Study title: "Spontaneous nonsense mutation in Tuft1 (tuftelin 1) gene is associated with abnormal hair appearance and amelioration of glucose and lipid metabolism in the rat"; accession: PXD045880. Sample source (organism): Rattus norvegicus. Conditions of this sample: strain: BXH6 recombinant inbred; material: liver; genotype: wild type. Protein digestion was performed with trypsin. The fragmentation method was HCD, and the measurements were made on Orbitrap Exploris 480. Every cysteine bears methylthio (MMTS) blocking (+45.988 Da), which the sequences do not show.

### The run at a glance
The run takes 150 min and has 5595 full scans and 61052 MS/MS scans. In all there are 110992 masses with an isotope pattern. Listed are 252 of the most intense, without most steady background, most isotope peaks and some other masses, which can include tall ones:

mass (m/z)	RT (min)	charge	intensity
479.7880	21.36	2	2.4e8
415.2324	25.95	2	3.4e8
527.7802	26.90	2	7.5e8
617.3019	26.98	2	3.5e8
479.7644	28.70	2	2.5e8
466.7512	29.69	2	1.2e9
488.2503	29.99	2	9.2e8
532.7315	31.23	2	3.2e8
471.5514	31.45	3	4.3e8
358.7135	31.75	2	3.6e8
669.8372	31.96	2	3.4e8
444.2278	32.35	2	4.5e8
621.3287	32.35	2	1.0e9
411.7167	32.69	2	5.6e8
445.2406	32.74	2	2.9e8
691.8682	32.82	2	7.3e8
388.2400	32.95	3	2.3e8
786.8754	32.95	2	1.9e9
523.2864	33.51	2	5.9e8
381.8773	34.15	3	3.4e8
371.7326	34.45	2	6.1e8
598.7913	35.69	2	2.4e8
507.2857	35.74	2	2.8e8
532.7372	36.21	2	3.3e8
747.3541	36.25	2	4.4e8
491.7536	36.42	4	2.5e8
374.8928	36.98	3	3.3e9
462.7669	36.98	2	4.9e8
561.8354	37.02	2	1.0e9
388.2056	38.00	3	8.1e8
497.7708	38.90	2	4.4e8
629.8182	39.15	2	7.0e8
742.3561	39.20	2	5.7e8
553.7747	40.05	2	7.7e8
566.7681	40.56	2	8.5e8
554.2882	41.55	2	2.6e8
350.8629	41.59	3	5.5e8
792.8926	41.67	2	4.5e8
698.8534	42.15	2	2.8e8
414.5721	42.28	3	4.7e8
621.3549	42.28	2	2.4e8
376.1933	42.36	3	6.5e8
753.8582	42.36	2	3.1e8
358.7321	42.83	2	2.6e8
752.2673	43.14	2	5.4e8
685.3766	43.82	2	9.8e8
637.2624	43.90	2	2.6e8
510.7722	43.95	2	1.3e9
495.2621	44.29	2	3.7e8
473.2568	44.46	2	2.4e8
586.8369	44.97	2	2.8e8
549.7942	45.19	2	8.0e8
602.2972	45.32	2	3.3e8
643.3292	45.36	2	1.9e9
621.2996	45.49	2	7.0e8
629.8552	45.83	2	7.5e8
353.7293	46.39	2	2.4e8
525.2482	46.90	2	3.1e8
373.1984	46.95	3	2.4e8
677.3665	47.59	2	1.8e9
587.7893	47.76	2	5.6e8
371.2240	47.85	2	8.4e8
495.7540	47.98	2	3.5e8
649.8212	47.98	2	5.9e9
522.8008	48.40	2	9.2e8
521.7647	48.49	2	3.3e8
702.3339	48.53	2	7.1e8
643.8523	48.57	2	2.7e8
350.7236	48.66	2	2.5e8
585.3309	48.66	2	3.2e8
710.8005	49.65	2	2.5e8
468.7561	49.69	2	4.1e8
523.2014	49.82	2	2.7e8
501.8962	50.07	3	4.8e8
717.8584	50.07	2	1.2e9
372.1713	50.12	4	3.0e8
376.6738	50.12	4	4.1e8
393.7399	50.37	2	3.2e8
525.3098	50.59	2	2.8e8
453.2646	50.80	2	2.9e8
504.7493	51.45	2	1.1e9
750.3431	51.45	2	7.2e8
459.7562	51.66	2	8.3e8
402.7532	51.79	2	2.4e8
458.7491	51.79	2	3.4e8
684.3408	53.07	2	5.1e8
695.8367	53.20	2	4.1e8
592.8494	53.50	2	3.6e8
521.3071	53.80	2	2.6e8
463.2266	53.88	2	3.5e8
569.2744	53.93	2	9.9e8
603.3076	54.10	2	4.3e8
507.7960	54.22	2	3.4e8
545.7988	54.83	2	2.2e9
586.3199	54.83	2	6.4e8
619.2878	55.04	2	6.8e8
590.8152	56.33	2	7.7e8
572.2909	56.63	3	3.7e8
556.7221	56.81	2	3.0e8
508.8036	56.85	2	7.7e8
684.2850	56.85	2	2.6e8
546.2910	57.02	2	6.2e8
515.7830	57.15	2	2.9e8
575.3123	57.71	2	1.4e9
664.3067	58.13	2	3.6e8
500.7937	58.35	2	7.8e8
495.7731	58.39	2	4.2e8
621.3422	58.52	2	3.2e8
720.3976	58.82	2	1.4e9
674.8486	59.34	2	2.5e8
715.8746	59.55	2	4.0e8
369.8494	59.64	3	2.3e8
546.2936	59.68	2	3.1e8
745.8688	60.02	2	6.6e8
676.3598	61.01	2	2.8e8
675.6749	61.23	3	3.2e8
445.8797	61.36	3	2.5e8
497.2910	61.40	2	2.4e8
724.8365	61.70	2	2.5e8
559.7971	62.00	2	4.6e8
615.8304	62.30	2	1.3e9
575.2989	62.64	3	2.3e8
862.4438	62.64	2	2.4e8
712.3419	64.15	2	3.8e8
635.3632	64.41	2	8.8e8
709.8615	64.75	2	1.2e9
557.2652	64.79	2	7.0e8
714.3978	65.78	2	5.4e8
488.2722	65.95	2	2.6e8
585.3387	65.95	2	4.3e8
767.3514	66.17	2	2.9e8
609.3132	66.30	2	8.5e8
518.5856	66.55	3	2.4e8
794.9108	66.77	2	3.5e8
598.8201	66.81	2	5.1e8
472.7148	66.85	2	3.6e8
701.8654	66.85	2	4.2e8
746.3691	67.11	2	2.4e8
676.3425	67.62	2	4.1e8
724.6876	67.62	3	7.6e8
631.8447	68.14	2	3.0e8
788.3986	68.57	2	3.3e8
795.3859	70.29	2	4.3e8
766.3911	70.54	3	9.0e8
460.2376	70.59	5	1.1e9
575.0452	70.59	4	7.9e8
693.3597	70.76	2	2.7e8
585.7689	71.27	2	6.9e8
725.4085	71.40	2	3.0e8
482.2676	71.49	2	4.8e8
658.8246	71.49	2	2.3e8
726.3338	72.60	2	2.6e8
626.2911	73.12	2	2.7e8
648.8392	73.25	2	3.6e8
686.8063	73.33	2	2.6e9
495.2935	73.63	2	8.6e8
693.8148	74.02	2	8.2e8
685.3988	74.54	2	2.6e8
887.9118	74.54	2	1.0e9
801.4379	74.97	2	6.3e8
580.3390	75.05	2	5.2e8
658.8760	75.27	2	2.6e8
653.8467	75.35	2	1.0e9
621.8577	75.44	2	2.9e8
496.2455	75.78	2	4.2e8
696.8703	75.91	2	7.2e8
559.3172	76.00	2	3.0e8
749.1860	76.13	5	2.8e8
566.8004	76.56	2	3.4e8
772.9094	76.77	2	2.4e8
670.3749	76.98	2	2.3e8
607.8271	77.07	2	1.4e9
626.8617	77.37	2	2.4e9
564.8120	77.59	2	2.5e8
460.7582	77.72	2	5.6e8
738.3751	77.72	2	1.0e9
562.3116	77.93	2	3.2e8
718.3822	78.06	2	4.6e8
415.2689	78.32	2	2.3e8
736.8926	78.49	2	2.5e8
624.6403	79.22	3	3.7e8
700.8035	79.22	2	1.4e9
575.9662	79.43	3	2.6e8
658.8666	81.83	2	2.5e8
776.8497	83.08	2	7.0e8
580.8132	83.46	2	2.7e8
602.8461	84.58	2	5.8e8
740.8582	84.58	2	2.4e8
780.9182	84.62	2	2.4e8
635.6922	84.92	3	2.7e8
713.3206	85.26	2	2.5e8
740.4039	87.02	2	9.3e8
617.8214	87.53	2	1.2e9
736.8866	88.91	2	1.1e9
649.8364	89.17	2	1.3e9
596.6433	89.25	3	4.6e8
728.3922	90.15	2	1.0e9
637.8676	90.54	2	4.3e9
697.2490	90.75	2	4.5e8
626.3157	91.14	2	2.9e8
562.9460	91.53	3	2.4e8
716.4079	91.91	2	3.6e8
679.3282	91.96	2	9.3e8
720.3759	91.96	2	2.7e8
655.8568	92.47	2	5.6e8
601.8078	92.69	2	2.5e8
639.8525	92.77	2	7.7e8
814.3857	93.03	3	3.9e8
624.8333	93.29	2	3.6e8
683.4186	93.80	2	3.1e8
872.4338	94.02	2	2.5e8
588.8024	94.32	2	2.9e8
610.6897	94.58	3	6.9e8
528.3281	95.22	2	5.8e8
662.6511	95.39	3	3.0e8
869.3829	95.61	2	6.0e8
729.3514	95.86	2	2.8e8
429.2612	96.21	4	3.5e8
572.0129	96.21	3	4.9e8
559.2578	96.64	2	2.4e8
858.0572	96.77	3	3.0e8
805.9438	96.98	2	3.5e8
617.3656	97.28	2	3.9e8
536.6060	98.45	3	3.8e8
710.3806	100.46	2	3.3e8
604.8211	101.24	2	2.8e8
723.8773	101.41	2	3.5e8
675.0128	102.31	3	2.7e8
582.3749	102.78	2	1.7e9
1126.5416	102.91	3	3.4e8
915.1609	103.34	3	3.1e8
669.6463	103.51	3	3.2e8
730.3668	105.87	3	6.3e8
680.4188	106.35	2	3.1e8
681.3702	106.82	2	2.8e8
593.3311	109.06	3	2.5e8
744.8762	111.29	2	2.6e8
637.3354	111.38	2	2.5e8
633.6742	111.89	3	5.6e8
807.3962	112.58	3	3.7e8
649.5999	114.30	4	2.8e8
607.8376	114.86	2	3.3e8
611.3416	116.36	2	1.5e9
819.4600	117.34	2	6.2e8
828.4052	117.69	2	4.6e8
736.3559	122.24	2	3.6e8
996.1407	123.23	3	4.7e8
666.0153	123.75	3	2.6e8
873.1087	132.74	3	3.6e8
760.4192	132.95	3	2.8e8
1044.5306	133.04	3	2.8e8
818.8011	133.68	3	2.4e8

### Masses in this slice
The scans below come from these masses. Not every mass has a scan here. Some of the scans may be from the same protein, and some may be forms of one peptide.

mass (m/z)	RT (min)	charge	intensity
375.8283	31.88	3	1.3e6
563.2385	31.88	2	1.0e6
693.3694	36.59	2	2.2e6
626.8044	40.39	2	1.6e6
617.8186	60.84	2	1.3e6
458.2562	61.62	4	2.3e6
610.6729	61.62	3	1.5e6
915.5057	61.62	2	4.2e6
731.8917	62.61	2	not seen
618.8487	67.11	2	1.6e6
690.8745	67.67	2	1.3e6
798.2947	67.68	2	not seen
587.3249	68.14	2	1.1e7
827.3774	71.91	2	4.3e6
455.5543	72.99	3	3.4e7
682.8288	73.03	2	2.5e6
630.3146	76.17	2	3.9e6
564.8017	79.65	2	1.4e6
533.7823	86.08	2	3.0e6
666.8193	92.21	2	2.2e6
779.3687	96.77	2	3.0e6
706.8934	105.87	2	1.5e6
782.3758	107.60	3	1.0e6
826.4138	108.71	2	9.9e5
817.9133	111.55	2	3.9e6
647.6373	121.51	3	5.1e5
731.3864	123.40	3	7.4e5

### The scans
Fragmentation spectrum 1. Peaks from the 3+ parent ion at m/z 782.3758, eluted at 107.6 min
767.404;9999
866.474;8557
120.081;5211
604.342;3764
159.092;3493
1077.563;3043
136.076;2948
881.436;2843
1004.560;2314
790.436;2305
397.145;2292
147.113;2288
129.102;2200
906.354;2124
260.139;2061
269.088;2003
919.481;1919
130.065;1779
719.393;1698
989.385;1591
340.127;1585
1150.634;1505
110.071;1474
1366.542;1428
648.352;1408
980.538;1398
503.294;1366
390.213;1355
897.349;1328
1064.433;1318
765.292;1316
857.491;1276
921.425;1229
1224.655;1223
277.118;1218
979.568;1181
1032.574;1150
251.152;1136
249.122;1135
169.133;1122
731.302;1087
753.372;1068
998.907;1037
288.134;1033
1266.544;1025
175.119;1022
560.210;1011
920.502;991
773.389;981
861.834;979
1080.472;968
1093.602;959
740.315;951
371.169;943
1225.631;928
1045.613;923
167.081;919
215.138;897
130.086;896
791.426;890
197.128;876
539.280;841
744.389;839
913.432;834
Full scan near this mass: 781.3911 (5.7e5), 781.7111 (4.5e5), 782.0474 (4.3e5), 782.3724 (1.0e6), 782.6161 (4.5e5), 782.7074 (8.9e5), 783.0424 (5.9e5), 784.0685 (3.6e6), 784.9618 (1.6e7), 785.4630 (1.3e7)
Proposed peptides:
#1 EFKDEDWNMGNIVYTLTNR - 90%
Source protein: 1,4-alpha-glucan branching enzyme (Gbe1, A0A0G2JTB2)
Peak labels: y1 at 175.119; y3 at 390.213; y4 at 503.294; y5 at 604.342; y6 at 767.404; y7 at 866.474; y9 at 1093.602; y10 at 1150.634; y15(2+) at 913.432; b2 at 277.118; b8 at 1064.433; b11 at 1366.542; b12(2+) at 740.315; a2 at 249.122; internal TL-H2O at 197.128; internal TL at 215.138; imm F at 120.081; imm Y at 136.076; imm W at 159.092

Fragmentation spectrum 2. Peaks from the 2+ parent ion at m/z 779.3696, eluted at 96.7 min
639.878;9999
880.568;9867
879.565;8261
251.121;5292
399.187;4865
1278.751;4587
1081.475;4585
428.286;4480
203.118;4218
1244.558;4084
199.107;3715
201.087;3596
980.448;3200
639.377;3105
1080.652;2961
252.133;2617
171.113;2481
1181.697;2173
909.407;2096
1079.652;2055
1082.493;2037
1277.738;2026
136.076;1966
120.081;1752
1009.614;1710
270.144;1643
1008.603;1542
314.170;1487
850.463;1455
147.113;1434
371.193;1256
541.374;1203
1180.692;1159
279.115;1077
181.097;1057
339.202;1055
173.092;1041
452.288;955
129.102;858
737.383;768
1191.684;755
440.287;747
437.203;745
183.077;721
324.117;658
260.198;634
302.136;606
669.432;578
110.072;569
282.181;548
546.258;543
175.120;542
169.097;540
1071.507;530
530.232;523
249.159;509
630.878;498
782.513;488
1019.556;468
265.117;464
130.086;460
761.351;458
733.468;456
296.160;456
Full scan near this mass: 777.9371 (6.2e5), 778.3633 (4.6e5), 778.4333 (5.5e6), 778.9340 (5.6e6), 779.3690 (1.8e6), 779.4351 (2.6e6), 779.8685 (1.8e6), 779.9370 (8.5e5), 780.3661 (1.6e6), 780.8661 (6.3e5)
Proposed peptides:
#1 EAIYTAMNQVLCR - 99%
Source protein: Acyl-CoA dehydrogenase family, member 10 (Acad10, A0ABZ3NNP8)
Peak labels: y1 at 175.120; y2 at 324.117; y3 at 437.203; y7 at 909.407; y8 at 980.448; y9 at 1081.475; y10 at 1244.558; b2 at 201.087; b3 at 314.170; y6-NH3 at 761.351; b2-H2O at 183.077; b3-H2O at 296.160; a2 at 173.092; imm Y at 136.076

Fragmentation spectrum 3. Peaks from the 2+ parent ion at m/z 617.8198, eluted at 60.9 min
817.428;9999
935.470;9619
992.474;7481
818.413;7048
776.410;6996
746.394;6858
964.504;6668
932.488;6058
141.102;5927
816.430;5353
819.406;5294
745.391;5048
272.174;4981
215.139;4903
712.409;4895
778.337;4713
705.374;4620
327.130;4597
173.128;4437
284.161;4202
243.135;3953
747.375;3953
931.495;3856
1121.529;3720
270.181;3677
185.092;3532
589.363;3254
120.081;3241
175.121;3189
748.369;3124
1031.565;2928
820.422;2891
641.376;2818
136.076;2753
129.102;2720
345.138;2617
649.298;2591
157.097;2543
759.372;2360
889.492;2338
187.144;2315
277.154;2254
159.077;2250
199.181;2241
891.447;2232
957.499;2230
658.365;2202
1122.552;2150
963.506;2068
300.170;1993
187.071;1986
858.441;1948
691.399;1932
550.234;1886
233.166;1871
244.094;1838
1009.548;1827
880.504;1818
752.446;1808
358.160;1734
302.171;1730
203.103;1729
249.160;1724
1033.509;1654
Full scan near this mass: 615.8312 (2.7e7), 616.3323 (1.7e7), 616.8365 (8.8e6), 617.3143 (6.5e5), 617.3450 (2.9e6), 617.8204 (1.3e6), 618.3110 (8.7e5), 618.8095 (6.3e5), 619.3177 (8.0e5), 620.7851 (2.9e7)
Proposed peptides:
#1 LWDELQTTTK - 75%
Source protein: Spectrin beta chain (LOC314251, A6HCB4), if the peptide is right
Peak labels: y6 at 691.399; y8 at 935.470; y9 at 1121.529; b2 at 300.170; y1-H2O at 129.102; a2 at 272.174

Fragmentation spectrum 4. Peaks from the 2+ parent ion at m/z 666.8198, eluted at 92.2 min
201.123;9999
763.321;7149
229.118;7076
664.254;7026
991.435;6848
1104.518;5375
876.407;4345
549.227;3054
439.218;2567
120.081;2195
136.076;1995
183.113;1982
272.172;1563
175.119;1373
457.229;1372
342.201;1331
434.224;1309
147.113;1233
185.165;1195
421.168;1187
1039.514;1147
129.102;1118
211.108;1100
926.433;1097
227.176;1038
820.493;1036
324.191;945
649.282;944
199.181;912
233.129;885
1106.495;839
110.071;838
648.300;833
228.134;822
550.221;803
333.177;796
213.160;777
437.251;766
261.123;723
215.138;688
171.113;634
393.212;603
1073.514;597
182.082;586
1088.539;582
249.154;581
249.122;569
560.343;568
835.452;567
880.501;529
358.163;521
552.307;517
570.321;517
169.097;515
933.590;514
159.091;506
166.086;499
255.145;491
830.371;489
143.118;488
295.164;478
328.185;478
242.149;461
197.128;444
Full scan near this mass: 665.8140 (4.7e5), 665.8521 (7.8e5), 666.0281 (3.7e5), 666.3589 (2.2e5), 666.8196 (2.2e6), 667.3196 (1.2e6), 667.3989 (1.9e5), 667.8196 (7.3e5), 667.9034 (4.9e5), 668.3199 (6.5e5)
Proposed peptides:
#1 EVLDLVDQCPR - 99%
Source protein: UMP-CMP kinase 2, mitochondrial (Cmpk2, D3ZC63)
Peak labels: y1 at 175.119; y2 at 272.172; y3 at 421.168; y4 at 549.227; y5 at 664.254; y6 at 763.321; y7 at 876.407; y8 at 991.435; y9 at 1104.518; b2 at 229.118; b3 at 342.201; b4 at 457.229; y2-NH3 at 255.145; b2-H2O at 211.108; b3-H2O at 324.191; b4-H2O at 439.218; b5-H2O at 552.307; a2 at 201.123; internal VL-CO at 185.165; internal VL at 213.160; internal VLD at 328.185

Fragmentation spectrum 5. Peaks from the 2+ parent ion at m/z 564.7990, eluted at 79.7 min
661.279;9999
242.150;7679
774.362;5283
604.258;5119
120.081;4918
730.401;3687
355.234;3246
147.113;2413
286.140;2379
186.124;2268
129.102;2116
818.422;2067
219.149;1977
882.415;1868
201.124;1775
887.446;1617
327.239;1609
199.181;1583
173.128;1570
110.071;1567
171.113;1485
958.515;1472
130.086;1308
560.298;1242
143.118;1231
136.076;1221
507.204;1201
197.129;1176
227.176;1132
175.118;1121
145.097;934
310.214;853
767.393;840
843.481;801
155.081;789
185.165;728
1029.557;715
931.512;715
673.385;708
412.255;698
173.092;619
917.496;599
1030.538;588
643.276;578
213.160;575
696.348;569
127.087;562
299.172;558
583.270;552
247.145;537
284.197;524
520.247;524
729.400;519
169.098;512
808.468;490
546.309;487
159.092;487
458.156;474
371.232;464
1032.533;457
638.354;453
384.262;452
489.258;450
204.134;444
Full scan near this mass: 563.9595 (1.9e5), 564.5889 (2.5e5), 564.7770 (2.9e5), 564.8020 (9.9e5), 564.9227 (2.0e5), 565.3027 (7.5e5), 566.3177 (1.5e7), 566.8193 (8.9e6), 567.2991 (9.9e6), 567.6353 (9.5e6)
Proposed peptides:
#1 GALLLGPPGCGK - 99%
Source protein: Mitochondrial inner membrane m-AAA protease component paraplegin (Spg7, Q7TT47)
Peak labels: y1 at 147.113; y2 at 204.134; y5 at 507.204; y6 at 604.258; y7 at 661.279; y8 at 774.362; y9 at 887.446; b3 at 242.150; b4 at 355.234; y1-H2O at 129.102; y1-NH3 at 130.086; y2-H2O at 186.124; a4 at 327.239; internal LLG at 284.197; internal PPGCG at 458.156

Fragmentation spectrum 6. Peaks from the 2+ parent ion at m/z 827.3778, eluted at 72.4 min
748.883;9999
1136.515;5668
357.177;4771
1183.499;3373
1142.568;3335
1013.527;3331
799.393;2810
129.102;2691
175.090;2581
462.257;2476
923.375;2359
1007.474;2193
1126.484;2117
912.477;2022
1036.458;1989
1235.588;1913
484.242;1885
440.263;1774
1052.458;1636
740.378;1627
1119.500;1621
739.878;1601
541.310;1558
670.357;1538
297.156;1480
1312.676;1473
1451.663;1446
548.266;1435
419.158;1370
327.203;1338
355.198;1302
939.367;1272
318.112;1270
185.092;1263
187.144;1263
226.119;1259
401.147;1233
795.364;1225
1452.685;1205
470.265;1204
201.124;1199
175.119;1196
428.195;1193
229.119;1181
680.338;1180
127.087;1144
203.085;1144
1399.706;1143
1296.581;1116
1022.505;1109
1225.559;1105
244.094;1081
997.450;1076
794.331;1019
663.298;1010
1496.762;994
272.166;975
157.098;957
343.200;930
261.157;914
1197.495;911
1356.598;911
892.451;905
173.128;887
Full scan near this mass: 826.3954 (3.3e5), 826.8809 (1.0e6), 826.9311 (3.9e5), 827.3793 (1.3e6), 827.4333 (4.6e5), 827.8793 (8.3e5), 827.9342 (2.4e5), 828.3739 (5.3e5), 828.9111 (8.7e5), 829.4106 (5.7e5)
Proposed peptides:
#1 AMDTVEDDMAISVEK - 98%
Source protein: Squalene synthase (Fdft1, Q02769)
Peak labels: y4 at 462.257; y8 at 892.451; y9 at 1007.474; y10 at 1136.515; y11 at 1235.588; y13 at 1451.663; b2 at 203.085; b3 at 318.112; b4 at 419.158; y1-H2O at 129.102; y10-NH3 at 1119.500; b4-H2O at 401.147; a2 at 175.090

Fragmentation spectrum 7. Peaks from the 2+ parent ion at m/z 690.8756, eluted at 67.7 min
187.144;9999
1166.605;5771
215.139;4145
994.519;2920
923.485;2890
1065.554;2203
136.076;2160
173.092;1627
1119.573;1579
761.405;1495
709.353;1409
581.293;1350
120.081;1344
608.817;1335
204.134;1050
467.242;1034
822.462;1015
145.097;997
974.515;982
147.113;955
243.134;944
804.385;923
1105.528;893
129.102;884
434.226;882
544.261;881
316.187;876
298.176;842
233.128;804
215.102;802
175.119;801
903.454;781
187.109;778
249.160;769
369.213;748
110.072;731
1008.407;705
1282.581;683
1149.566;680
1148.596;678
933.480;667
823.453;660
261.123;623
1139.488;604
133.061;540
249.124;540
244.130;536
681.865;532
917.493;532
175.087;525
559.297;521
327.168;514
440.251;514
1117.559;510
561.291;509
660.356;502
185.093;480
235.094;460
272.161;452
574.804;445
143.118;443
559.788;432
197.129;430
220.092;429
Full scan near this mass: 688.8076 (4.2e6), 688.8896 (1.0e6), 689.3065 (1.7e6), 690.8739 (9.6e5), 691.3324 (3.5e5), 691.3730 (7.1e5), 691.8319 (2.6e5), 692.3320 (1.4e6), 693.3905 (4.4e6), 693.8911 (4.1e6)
Proposed peptides:
#1 TITAATLQFTEGK - 99%
Source protein: Spectrin beta chain (LOC314251, A6HCB4)
Peak labels: y1 at 147.113; y2 at 204.134; y4 at 434.226; y5 at 581.293; y6 at 709.353; y8 at 923.485; y9 at 994.519; y10 at 1065.554; y11 at 1166.605; b2 at 215.139; b3 at 316.187; y1-H2O at 129.102; y2-NH3 at 187.109; y11-H2O at 1148.596; y11-H2O(2+) at 574.804; b2-H2O at 197.129; b3-H2O at 298.176; b4-H2O at 369.213; b5-H2O at 440.251; a2 at 187.144; precursor-H2O(2+) at 681.865; internal TA-CO at 145.097; internal TA at 173.092; internal TAA at 244.130; internal FT at 249.124; imm F at 120.081

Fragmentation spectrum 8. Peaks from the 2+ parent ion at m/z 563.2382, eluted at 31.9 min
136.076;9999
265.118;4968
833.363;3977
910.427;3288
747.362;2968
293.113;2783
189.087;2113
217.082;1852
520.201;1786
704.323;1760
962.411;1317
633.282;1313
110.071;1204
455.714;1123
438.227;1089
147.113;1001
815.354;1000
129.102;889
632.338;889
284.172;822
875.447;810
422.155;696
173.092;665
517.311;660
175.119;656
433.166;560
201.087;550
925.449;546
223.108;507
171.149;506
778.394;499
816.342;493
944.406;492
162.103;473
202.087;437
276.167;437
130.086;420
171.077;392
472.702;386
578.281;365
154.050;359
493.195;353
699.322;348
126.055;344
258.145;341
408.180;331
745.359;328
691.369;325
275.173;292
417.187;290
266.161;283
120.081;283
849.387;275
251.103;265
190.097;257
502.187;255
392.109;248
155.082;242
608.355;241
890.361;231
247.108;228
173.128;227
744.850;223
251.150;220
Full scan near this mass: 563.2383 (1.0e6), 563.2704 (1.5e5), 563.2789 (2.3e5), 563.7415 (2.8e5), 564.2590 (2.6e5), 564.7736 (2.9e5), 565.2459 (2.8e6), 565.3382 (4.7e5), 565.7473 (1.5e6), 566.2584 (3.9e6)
Proposed peptides:
#1 YEEAISCHK - 99%
Source protein: Nuclear receptor-binding factor 2 (Nrbf2, Q9QYK3)
Peak labels: y1 at 147.113; y2 at 284.172; y3 at 433.166; y4 at 520.201; y5 at 633.282; y6 at 704.323; y7 at 833.363; y7(2+) at 417.187; y8 at 962.411; b2 at 293.113; b3 at 422.155; b4 at 493.195; y1-H2O at 129.102; y1-NH3 at 130.086; y2-H2O at 266.161; y4-H2O at 502.187; y7-H2O at 815.354; y7-NH3 at 816.342; y7-H2O(2+) at 408.180; y8-H2O at 944.406; y8-H2O(2+) at 472.702; a2 at 265.118; internal EA-CO at 173.092; internal EA at 201.087; imm H at 110.071; imm Y at 136.076

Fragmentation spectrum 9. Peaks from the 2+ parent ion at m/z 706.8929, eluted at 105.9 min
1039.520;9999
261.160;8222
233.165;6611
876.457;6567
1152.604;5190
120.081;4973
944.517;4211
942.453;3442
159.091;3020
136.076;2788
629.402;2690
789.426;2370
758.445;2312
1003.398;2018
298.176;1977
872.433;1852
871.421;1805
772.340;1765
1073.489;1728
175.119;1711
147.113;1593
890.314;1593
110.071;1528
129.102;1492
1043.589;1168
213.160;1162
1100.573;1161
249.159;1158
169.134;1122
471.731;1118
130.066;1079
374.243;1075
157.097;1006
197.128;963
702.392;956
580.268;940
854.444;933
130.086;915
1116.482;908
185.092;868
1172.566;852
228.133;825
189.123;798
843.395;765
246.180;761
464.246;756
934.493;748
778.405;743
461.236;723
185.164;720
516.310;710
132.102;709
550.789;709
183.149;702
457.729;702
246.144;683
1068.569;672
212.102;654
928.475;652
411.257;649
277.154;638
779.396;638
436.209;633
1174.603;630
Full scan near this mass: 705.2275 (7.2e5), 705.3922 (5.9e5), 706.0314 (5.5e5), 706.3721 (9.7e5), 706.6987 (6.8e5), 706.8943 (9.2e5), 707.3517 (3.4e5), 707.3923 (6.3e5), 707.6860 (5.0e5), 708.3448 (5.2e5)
Proposed peptides:
#1 LFIYSSWEVLR - 90%
Source protein: 1,4-alpha-glucan branching enzyme (Gbe1, A0A0G2JTB2)
Peak labels: y1 at 175.119; y4 at 516.310; y5 at 702.392; y6 at 789.426; y7 at 876.457; y8 at 1039.520; y9 at 1152.604; b2 at 261.160; b3 at 374.243; a2 at 233.165; internal VL-CO at 185.164; internal VL at 213.160; internal IY-CO at 249.159; internal IY at 277.154; imm F at 120.081; imm Y at 136.076; imm W at 159.091

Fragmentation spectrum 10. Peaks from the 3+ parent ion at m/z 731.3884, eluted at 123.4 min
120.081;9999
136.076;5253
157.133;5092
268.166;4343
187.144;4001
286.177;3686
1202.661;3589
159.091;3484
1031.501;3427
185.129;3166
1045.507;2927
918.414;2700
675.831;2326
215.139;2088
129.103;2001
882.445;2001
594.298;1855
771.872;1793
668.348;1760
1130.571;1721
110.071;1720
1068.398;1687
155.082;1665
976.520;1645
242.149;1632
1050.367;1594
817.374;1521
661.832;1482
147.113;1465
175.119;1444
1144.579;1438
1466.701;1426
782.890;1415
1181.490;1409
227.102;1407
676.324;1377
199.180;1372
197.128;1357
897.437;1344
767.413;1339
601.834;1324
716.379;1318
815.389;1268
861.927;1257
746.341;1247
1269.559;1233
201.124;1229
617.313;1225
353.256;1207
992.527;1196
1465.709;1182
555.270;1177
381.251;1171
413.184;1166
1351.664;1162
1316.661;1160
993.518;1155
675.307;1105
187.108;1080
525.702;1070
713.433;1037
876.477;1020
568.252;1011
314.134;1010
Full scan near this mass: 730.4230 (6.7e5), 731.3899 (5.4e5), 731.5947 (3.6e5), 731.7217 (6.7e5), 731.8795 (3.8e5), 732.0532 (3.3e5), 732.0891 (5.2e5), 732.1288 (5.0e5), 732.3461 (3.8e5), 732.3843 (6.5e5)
Proposed peptides:
#1 AITIASAVNCPLYIVHVM(ox)SK - 90%
Source protein: Dihydropyrimidinase (Dpys, Q63150)
Peak labels: y1 at 147.113; y5 at 617.313; y6 at 716.379; y8 at 992.527; y10 at 1202.661; y10(2+) at 601.834; y11 at 1351.664; y11(2+) at 676.324; y12 at 1465.709; y13(2+) at 782.890; y15(2+) at 861.927; y16(2+) at 897.437; b2 at 185.129; b3 at 286.177; y1-H2O at 129.103; b3-H2O at 268.166; b4-H2O at 381.251; a2 at 157.133; imm H at 110.071; imm Y at 136.076; y12 iso1 at 1466.701

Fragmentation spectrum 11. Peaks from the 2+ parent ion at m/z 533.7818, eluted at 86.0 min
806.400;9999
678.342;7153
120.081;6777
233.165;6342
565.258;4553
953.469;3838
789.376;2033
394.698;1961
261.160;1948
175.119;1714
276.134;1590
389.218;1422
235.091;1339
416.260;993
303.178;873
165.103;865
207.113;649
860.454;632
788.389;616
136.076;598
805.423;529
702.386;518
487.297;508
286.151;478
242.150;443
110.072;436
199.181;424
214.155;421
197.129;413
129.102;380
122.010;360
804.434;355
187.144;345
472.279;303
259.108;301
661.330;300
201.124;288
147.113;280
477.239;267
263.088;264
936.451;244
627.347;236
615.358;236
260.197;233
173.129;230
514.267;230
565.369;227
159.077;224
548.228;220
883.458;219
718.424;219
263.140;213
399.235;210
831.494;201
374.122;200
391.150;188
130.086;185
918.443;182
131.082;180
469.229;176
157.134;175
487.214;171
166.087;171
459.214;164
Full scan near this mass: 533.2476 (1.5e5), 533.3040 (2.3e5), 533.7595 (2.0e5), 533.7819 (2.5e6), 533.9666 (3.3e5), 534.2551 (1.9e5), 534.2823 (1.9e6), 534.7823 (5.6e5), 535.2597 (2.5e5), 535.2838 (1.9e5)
Proposed peptides:
#1 IFQLCLQR - 99%
Source protein: Acyl-CoA dehydrogenase family, member 10 (Acad10, A0ABZ3NNP8)
Peak labels: y1 at 175.119; y2 at 303.178; y3 at 416.260; y4 at 565.258; y5 at 678.342; y6 at 806.400; y7 at 953.469; y7(2+) at 477.239; b2 at 261.160; b3 at 389.218; y2-NH3 at 286.151; y3-NH3 at 399.235; y4-NH3 at 548.228; y6-NH3 at 789.376; y7-NH3 at 936.451; a2 at 233.165; internal QL-CO at 214.155; internal LC-CO at 235.091; internal QL at 242.150; internal LC at 263.088; internal FQ at 276.134; imm F at 120.081
Further peaks fit a co-eluting peptide: ASLQNLLSASQAQLR (3+, m/z 533.97): b2 at 159.077; y4 at 487.297; y5 at 615.358; b6 at 627.347; y6 at 702.386; y8 at 860.454

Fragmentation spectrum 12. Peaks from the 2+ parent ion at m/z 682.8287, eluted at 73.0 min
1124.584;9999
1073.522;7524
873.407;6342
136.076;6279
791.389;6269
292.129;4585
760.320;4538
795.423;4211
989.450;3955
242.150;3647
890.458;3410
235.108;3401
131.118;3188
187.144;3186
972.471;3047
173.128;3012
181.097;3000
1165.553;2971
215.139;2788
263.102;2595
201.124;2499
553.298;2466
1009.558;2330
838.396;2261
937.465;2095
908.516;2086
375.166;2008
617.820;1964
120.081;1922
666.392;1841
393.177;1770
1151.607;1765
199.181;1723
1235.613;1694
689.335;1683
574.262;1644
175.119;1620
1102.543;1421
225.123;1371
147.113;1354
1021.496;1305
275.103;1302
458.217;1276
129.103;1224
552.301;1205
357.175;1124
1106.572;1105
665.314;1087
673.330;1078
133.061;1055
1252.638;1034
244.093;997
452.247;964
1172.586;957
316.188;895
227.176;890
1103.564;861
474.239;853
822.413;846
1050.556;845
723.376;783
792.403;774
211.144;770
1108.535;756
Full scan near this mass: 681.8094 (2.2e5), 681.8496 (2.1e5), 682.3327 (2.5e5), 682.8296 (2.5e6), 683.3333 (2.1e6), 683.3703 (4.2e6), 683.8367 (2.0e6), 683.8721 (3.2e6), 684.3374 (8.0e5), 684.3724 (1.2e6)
Proposed peptides:
#1 YQTVIADICHR - 99%
Source protein: Squalene synthase (Fdft1, Q02769)
Peak labels: y1 at 175.119; y4 at 574.262; y6 at 760.320; y7 at 873.407; y8 at 972.471; y9 at 1073.522; b2 at 292.129; b3 at 393.177; b7 at 791.389; b2-NH3 at 275.103; b3-H2O at 375.166; b4-H2O at 474.239; imm Y at 136.076
Further peaks fit a co-eluting peptide: IQDTIEITGTFK (2+, m/z 683.37): y1 at 147.113; b2 at 242.150; b3 at 357.175; y4 at 452.247; y5 at 553.298; y7 at 795.423; y9 at 1009.558; y10 at 1124.584; y11 at 1252.638

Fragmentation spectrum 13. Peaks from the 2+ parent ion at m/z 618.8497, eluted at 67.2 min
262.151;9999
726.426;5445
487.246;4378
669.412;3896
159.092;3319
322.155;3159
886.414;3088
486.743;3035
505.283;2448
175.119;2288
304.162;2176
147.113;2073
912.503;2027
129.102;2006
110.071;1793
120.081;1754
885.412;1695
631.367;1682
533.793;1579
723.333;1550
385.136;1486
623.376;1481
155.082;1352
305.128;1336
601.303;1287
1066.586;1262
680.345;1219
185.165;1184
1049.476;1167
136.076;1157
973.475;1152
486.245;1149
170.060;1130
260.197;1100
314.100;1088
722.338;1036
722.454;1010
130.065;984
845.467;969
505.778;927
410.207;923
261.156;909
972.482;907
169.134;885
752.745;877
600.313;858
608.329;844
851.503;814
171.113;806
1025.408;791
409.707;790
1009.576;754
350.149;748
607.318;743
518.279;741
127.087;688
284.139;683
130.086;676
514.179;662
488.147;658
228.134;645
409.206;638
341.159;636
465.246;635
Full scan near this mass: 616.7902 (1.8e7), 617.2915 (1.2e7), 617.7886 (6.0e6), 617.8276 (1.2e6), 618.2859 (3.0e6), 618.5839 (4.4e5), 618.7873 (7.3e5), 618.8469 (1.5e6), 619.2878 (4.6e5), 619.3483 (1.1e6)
Proposed peptides:
#1 VAGPWGPGLVQR - 99%
Source protein: (Lyso)-N-acylphosphatidylethanolamine lipase (Abhd4, A0A8I6ADA8)
Peak labels: y1 at 175.119; y7 at 726.426; y8 at 912.503; y9(2+) at 505.283; y10 at 1066.586; y10(2+) at 533.793; b2 at 171.113; b3 at 228.134; internal GPW at 341.159; imm W at 159.092

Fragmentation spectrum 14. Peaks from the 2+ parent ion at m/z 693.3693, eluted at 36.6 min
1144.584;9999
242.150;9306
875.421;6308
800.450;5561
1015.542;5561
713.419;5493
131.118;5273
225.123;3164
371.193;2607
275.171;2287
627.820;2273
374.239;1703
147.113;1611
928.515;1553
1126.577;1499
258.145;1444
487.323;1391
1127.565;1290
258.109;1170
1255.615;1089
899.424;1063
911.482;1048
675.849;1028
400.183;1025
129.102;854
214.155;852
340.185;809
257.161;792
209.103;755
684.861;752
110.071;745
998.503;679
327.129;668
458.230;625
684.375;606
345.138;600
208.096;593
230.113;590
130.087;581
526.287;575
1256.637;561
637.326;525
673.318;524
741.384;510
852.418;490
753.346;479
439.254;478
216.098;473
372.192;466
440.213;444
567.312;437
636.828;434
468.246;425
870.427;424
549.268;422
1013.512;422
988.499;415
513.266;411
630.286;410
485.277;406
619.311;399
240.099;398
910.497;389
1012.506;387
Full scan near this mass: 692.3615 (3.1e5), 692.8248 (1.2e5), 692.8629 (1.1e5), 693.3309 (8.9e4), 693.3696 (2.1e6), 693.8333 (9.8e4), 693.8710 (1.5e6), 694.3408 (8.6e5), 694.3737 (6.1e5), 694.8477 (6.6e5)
Proposed peptides:
#1 LQESQSPELVQK - 99%
Source protein: Protein OS-9 (Os9, Q5RKH6)
Peak labels: y1 at 147.113; y2 at 275.171; y3 at 374.239; y4 at 487.323; y6 at 713.419; y7 at 800.450; y8 at 928.515; y9 at 1015.542; y10 at 1144.584; y11(2+) at 636.828; b2 at 242.150; b3 at 371.193; b4 at 458.230; b6 at 673.318; b9 at 1012.506; y1-H2O at 129.102; y1-NH3 at 130.087; y2-H2O at 257.161; y2-NH3 at 258.145; y8-H2O at 910.497; y8-NH3 at 911.482; y10-H2O at 1126.577; y10-NH3 at 1127.565; y11-NH3 at 1255.615; y11-H2O(2+) at 627.820; b2-NH3 at 225.123; b4-H2O at 440.213; b7-NH3 at 753.346; a2 at 214.155; precursor-NH3(2+) at 684.861; internal SQ at 216.098; internal QE-CO at 230.113; internal QE-H2O at 240.099; internal QE at 258.109; internal QES-H2O at 327.129; internal PEL at 340.185; internal QES at 345.138; internal SQSP at 400.183; internal PELV at 439.254; internal PELVQ at 567.312; y11(2+) iso1 at 637.326; b9 iso1 at 1013.512

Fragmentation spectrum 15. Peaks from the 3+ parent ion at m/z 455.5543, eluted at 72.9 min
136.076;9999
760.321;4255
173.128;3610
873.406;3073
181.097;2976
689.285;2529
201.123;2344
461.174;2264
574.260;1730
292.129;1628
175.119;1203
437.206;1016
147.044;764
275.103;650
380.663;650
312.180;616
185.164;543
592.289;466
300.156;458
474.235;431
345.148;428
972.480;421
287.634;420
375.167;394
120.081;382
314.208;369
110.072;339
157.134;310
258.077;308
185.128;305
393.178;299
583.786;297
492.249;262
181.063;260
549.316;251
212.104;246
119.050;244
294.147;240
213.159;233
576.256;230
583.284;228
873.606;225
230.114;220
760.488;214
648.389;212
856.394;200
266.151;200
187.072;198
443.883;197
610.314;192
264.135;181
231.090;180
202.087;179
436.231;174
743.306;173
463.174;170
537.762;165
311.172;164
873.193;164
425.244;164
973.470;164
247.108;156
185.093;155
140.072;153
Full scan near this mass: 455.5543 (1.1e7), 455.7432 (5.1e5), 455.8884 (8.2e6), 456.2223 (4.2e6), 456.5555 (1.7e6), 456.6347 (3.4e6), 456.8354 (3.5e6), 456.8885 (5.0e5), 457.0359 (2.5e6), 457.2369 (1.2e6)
Same neutral mass as scan 12, in a different charge state and at about the same time. Shared peaks include that scan's b2, b3, y1, y4, y6, y7 and y8.
Proposed peptides:
#1 YQTVIADICHR - 99%
Source protein: Squalene synthase (Fdft1, Q02769)
Peak labels: y1 at 175.119; y2 at 312.180; y3 at 461.174; y3(2+) at 231.090; y4 at 574.260; y4(2+) at 287.634; y5 at 689.285; y5(2+) at 345.148; y6 at 760.321; y6(2+) at 380.663; y7 at 873.406; y7(2+) at 437.206; y8 at 972.480; b2 at 292.129; b3 at 393.178; b4 at 492.249; y6-NH3 at 743.306; y7-NH3 at 856.394; y10-H2O(2+) at 592.289; b2-NH3 at 275.103; b3-H2O at 375.167; b4-H2O at 474.235; a2 at 264.135; internal IA-CO at 157.134; internal TV-CO at 173.128; internal IA at 185.128; internal VI-CO at 185.164; internal AD at 187.072; internal TV at 201.123; internal QT-H2O at 212.104; internal VI at 213.159; internal QT at 230.114; internal IAD at 300.156; internal TVI at 314.208; imm H at 110.072; imm Y at 136.076

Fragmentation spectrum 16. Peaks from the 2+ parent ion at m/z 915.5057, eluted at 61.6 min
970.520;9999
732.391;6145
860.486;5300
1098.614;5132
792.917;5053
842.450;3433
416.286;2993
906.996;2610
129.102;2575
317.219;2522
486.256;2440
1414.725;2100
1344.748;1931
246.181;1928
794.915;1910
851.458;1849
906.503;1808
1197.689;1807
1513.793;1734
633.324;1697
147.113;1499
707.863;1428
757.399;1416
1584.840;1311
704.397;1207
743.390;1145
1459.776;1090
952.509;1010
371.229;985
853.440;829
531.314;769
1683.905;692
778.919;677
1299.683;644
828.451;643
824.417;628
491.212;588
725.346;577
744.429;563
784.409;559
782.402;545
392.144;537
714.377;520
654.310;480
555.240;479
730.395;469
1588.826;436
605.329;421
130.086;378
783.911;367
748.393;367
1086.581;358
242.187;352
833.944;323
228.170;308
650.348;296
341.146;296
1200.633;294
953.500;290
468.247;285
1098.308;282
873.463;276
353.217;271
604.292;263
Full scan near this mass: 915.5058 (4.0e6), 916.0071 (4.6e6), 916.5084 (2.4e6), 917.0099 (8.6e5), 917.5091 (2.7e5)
Proposed peptides:
#1 KLEDFVKPENVDVAVK - 99%
Source protein: Squalene synthase (Fdft1, Q02769)
Peak labels: y1 at 147.113; y2 at 246.181; y3 at 317.219; y4 at 416.286; y5 at 531.314; y7 at 744.429; y8 at 873.463; y9 at 970.520; y10 at 1098.614; y11 at 1197.689; y12 at 1344.748; y13 at 1459.776; y13(2+) at 730.395; y14 at 1588.826; y14(2+) at 794.915; y15(2+) at 851.458; b2 at 242.187; b3 at 371.229; b4 at 486.256; b5 at 633.324; b6 at 732.391; b7 at 860.486; b9 at 1086.581; b10 at 1200.633; b11 at 1299.683; b11(2+) at 650.348; b12 at 1414.725; b12(2+) at 707.863; b13 at 1513.793; b13(2+) at 757.399; b14 at 1584.840; b14(2+) at 792.917; b15 at 1683.905; b15(2+) at 842.450; y1-H2O at 129.102; y1-NH3 at 130.086; y2-H2O at 228.170; y9-H2O at 952.509; y9-NH3 at 953.500; b3-H2O at 353.217; b4-H2O at 468.247; b6-H2O at 714.377; b13-H2O(2+) at 748.393; b14-H2O(2+) at 783.911; b14-NH3(2+) at 784.409; b15-NH3(2+) at 833.944; a5 at 605.329; a6 at 704.397; precursor-H2O(2+) at 906.503; precursor-NH3(2+) at 906.996; internal PEN at 341.146; internal EDF at 392.144; internal EDFV at 491.212; internal PENVD at 555.240; internal PENVDV at 654.310

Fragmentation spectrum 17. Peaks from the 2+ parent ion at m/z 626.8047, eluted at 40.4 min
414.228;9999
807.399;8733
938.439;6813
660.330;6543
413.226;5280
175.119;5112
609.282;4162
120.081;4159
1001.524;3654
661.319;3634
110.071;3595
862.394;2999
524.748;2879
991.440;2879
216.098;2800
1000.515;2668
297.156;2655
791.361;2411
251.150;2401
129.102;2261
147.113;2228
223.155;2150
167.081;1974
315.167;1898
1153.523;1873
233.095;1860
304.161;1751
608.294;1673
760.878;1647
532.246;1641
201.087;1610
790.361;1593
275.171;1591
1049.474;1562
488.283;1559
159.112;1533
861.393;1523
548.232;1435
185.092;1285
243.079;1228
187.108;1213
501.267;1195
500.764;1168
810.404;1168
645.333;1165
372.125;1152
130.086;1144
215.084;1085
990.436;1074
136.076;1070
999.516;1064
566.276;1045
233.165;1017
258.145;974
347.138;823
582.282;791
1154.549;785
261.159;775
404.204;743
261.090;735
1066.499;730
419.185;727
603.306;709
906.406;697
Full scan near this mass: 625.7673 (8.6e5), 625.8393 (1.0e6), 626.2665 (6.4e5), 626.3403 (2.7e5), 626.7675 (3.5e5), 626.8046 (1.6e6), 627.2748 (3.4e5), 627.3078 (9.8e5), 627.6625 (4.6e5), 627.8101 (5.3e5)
Proposed peptides:
#1 VSQMFGDNVQK - 99%
Source protein: Apolipoprotein A-IV (Apoa4, P02651)
Peak labels: y1 at 147.113; y2 at 275.171; y4 at 488.283; y5 at 603.306; y6 at 660.330; y7 at 807.399; y7(2+) at 404.204; y8 at 938.439; y9 at 1066.499; y10 at 1153.523; b2 at 187.108; b3 at 315.167; y1-H2O at 129.102; y1-NH3 at 130.086; y2-NH3 at 258.145; y9-NH3 at 1049.474; y9-H2O(2+) at 524.748; b3-H2O at 297.156; a2 at 159.112; internal SQM at 347.138; imm F at 120.081
Further peaks fit a co-eluting peptide: EMEAELEDER (2+, m/z 625.77): y1 at 175.119; b2 at 261.090; y2 at 304.161; y3 at 419.185; y4 at 548.232; y5 at 661.319; y6 at 790.361; y7 at 861.393; y8 at 990.436

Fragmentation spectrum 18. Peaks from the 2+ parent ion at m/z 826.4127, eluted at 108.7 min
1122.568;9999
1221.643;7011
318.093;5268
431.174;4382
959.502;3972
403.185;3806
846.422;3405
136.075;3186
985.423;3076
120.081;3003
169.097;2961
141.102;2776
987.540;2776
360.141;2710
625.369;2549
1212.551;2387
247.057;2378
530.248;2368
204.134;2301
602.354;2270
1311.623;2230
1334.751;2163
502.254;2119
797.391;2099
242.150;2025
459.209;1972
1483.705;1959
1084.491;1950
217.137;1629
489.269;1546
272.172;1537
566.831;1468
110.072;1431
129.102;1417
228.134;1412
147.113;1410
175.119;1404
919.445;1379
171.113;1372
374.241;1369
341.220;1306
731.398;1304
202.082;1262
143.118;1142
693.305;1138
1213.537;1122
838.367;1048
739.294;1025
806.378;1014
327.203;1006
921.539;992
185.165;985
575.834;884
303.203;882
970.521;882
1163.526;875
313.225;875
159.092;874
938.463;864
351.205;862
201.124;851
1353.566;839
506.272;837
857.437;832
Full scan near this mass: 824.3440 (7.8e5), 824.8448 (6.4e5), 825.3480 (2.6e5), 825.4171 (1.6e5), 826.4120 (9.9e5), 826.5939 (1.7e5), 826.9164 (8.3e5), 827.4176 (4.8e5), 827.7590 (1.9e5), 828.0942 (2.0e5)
Proposed peptides:
#1 APCIVYIDEIDAVGK - 99%
Source protein: Mitochondrial inner membrane m-AAA protease component paraplegin (Spg7, Q7TT47)
Peak labels: y1 at 147.113; y2 at 204.134; y3 at 303.203; y4 at 374.241; y5 at 489.269; y6 at 602.354; y7 at 731.398; y8 at 846.422; y9 at 959.502; y10 at 1122.568; y11 at 1221.643; y13 at 1483.705; b2 at 169.097; b3 at 318.093; b4 at 431.174; b5 at 530.248; b6 at 693.305; b7 at 806.378; b10 at 1163.526; y1-H2O at 129.102; a2 at 141.102; a4 at 403.185; a5 at 502.254; internal AV-CO at 143.118; internal AV at 171.113; internal AVG at 228.134; internal PC at 247.057; internal PCI at 360.141; internal PCIV at 459.209; imm Y at 136.075

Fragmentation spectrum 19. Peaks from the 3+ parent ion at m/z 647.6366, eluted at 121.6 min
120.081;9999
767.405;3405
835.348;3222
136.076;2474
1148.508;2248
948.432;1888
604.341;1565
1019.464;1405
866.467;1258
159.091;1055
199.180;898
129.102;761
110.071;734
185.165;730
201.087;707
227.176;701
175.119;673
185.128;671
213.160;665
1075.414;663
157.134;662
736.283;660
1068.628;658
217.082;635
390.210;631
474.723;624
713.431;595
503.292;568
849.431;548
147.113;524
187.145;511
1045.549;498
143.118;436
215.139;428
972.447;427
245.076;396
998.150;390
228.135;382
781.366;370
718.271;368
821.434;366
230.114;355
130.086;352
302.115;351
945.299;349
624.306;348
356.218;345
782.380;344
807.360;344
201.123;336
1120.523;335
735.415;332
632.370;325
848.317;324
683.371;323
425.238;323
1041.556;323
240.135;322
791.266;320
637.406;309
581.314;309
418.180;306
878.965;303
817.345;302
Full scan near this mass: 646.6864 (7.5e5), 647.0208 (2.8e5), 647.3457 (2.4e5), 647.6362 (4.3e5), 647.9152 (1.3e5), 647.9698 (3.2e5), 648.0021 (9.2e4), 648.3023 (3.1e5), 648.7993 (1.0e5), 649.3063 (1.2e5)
Against scan 1, the neutral mass is about 404.22 Da lighter. The peaks in common include that scan's y1, y3, y4, y5, y6 and y7.
Proposed peptides:
#1 DEDWNMGNIVYTLTNR - 99%
Source protein: 1,4-alpha-glucan branching enzyme (Gbe1, A0A0G2JTB2)
Peak labels: y1 at 175.119; y3 at 390.210; y4 at 503.292; y5 at 604.341; y6 at 767.405; y7 at 866.467; b2 at 245.076; b6 at 791.266; b9 at 1075.414; b8-NH3 at 945.299; a2 at 217.082; imm Y at 136.076; imm W at 159.091

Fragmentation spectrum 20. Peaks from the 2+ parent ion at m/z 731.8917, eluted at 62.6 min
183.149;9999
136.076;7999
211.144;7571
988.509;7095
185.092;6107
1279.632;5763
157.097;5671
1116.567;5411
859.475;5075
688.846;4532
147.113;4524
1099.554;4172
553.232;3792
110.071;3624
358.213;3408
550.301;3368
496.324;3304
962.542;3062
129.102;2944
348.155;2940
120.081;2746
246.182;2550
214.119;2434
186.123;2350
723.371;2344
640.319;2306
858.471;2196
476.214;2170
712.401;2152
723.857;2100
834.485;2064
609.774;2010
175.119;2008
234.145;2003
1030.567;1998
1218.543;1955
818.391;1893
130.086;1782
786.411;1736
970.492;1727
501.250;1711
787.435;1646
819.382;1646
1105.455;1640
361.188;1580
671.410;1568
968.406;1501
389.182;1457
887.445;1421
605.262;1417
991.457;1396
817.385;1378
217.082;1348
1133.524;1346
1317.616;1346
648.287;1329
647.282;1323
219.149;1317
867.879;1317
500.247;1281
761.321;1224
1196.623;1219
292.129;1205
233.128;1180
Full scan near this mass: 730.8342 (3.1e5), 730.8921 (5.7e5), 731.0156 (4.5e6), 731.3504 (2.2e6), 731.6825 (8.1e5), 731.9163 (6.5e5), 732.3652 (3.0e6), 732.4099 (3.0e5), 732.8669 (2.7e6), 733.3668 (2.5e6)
Proposed peptides:
#1 SPYQKFTDHLVK - 99%
Source protein: RCG27889 (rCG_27889, A6IE69)
Peak labels: y1 at 147.113; y2 at 246.182; y4 at 496.324; y6 at 712.401; y7 at 859.475; b2 at 185.092; b3 at 348.155; b4 at 476.214; y1-H2O at 129.102; y1-NH3 at 130.086; a2 at 157.097; precursor-NH3(2+) at 723.371; internal PYQ at 389.182; imm H at 110.071; imm F at 120.081; imm Y at 136.076

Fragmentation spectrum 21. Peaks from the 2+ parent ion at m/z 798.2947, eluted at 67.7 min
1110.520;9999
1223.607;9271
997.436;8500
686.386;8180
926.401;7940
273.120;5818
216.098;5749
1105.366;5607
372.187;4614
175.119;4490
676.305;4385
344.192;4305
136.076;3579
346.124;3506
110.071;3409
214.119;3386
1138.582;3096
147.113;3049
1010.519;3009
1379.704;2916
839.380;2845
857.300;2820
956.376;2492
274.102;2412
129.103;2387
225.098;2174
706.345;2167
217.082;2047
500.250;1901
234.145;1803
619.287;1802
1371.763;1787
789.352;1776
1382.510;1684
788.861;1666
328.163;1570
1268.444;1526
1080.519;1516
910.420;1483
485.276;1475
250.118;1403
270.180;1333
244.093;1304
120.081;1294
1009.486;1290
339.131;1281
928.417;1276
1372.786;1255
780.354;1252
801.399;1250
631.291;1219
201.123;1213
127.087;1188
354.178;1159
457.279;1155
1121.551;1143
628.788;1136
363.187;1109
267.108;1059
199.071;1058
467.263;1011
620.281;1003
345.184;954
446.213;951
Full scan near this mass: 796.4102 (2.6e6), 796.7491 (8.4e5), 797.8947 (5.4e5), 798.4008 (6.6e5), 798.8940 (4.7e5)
Proposed peptides:
#1 VNNYCVDCEETSK - 90%
Source protein: Spectrin beta chain (LOC314251, A6HCB4)
Peak labels: y1 at 147.113; y2 at 234.145; y7 at 857.300; y8 at 956.376; y9 at 1105.366; y10 at 1268.444; b2 at 214.119; b3 at 328.163; y1-H2O at 129.103; imm Y at 136.076

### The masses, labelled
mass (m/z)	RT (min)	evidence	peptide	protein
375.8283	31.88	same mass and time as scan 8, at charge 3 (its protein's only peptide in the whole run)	YEEAISCHK	Nrbf2 (rests on one peptide)
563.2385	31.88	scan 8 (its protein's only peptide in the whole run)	YEEAISCHK	Nrbf2 (rests on one peptide)
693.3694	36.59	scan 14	LQESQSPELVQK	Os9
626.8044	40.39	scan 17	VSQMFGDNVQK	Apoa4
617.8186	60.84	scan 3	LWDELQTTTK (uncertain)	Spectrin beta chain (A6HCB4), if the peptide is right
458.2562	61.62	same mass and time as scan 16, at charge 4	KLEDFVKPENVDVAVK	Fdft1
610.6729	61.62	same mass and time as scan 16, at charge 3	KLEDFVKPENVDVAVK	Fdft1
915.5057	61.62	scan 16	KLEDFVKPENVDVAVK	Fdft1
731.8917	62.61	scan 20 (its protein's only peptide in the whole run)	SPYQKFTDHLVK	RCG27889 (A6IE69) (rests on one peptide)
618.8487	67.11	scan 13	VAGPWGPGLVQR	Abhd4
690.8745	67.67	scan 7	TITAATLQFTEGK	Spectrin beta chain (A6HCB4)
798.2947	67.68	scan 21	VNNYCVDCEETSK	Spectrin beta chain (A6HCB4)
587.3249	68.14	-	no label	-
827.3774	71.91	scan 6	AMDTVEDDMAISVEK	Fdft1
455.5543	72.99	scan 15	YQTVIADICHR	Fdft1
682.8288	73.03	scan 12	YQTVIADICHR	Fdft1
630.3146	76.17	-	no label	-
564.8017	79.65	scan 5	GALLLGPPGCGK	Spg7
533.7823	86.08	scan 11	IFQLCLQR	Acad10
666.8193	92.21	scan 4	EVLDLVDQCPR	Cmpk2
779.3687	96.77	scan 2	EAIYTAMNQVLCR	Acad10
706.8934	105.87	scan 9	LFIYSSWEVLR	Gbe1
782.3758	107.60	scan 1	EFKDEDWNMGNIVYTLTNR	Gbe1
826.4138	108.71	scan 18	APCIVYIDEIDAVGK	Spg7
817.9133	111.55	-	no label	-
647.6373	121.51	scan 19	DEDWNMGNIVYTLTNR	Gbe1
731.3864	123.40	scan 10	AITIASAVNCPLYIVHVM(ox)SK	Dpys

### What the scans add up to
- Scans 1, 9 and 19: 3 peptides of 1,4-alpha-glucan branching enzyme (Gbe1, A0A0G2JTB2). These scans cover residues 326-336 and 449-467 of its 727 residues.
- Scans 2 and 11: 2 peptides of Acyl-CoA dehydrogenase family, member 10 (Acad10, A0ABZ3NNP8). These scans cover residues 193-200 and 385-397 of its 1100 residues.
- Scans 5 and 18: 2 peptides of Mitochondrial inner membrane m-AAA protease component paraplegin (Spg7, Q7TT47). These scans cover residues 344-355 and 401-415 of its 781 residues.
- Scans 6, 12, 15 and 16: 3 peptides of Squalene synthase (Fdft1, Q02769). These scans cover residues 78-92, 139-149 and 242-257 of its 416 residues.
- Scans 7 and 21: 2 peptides of Spectrin beta chain (LOC314251, A6HCB4). These scans cover residues 586-598 and 956-968 of its 2347 residues. Scan 3 may belong here too.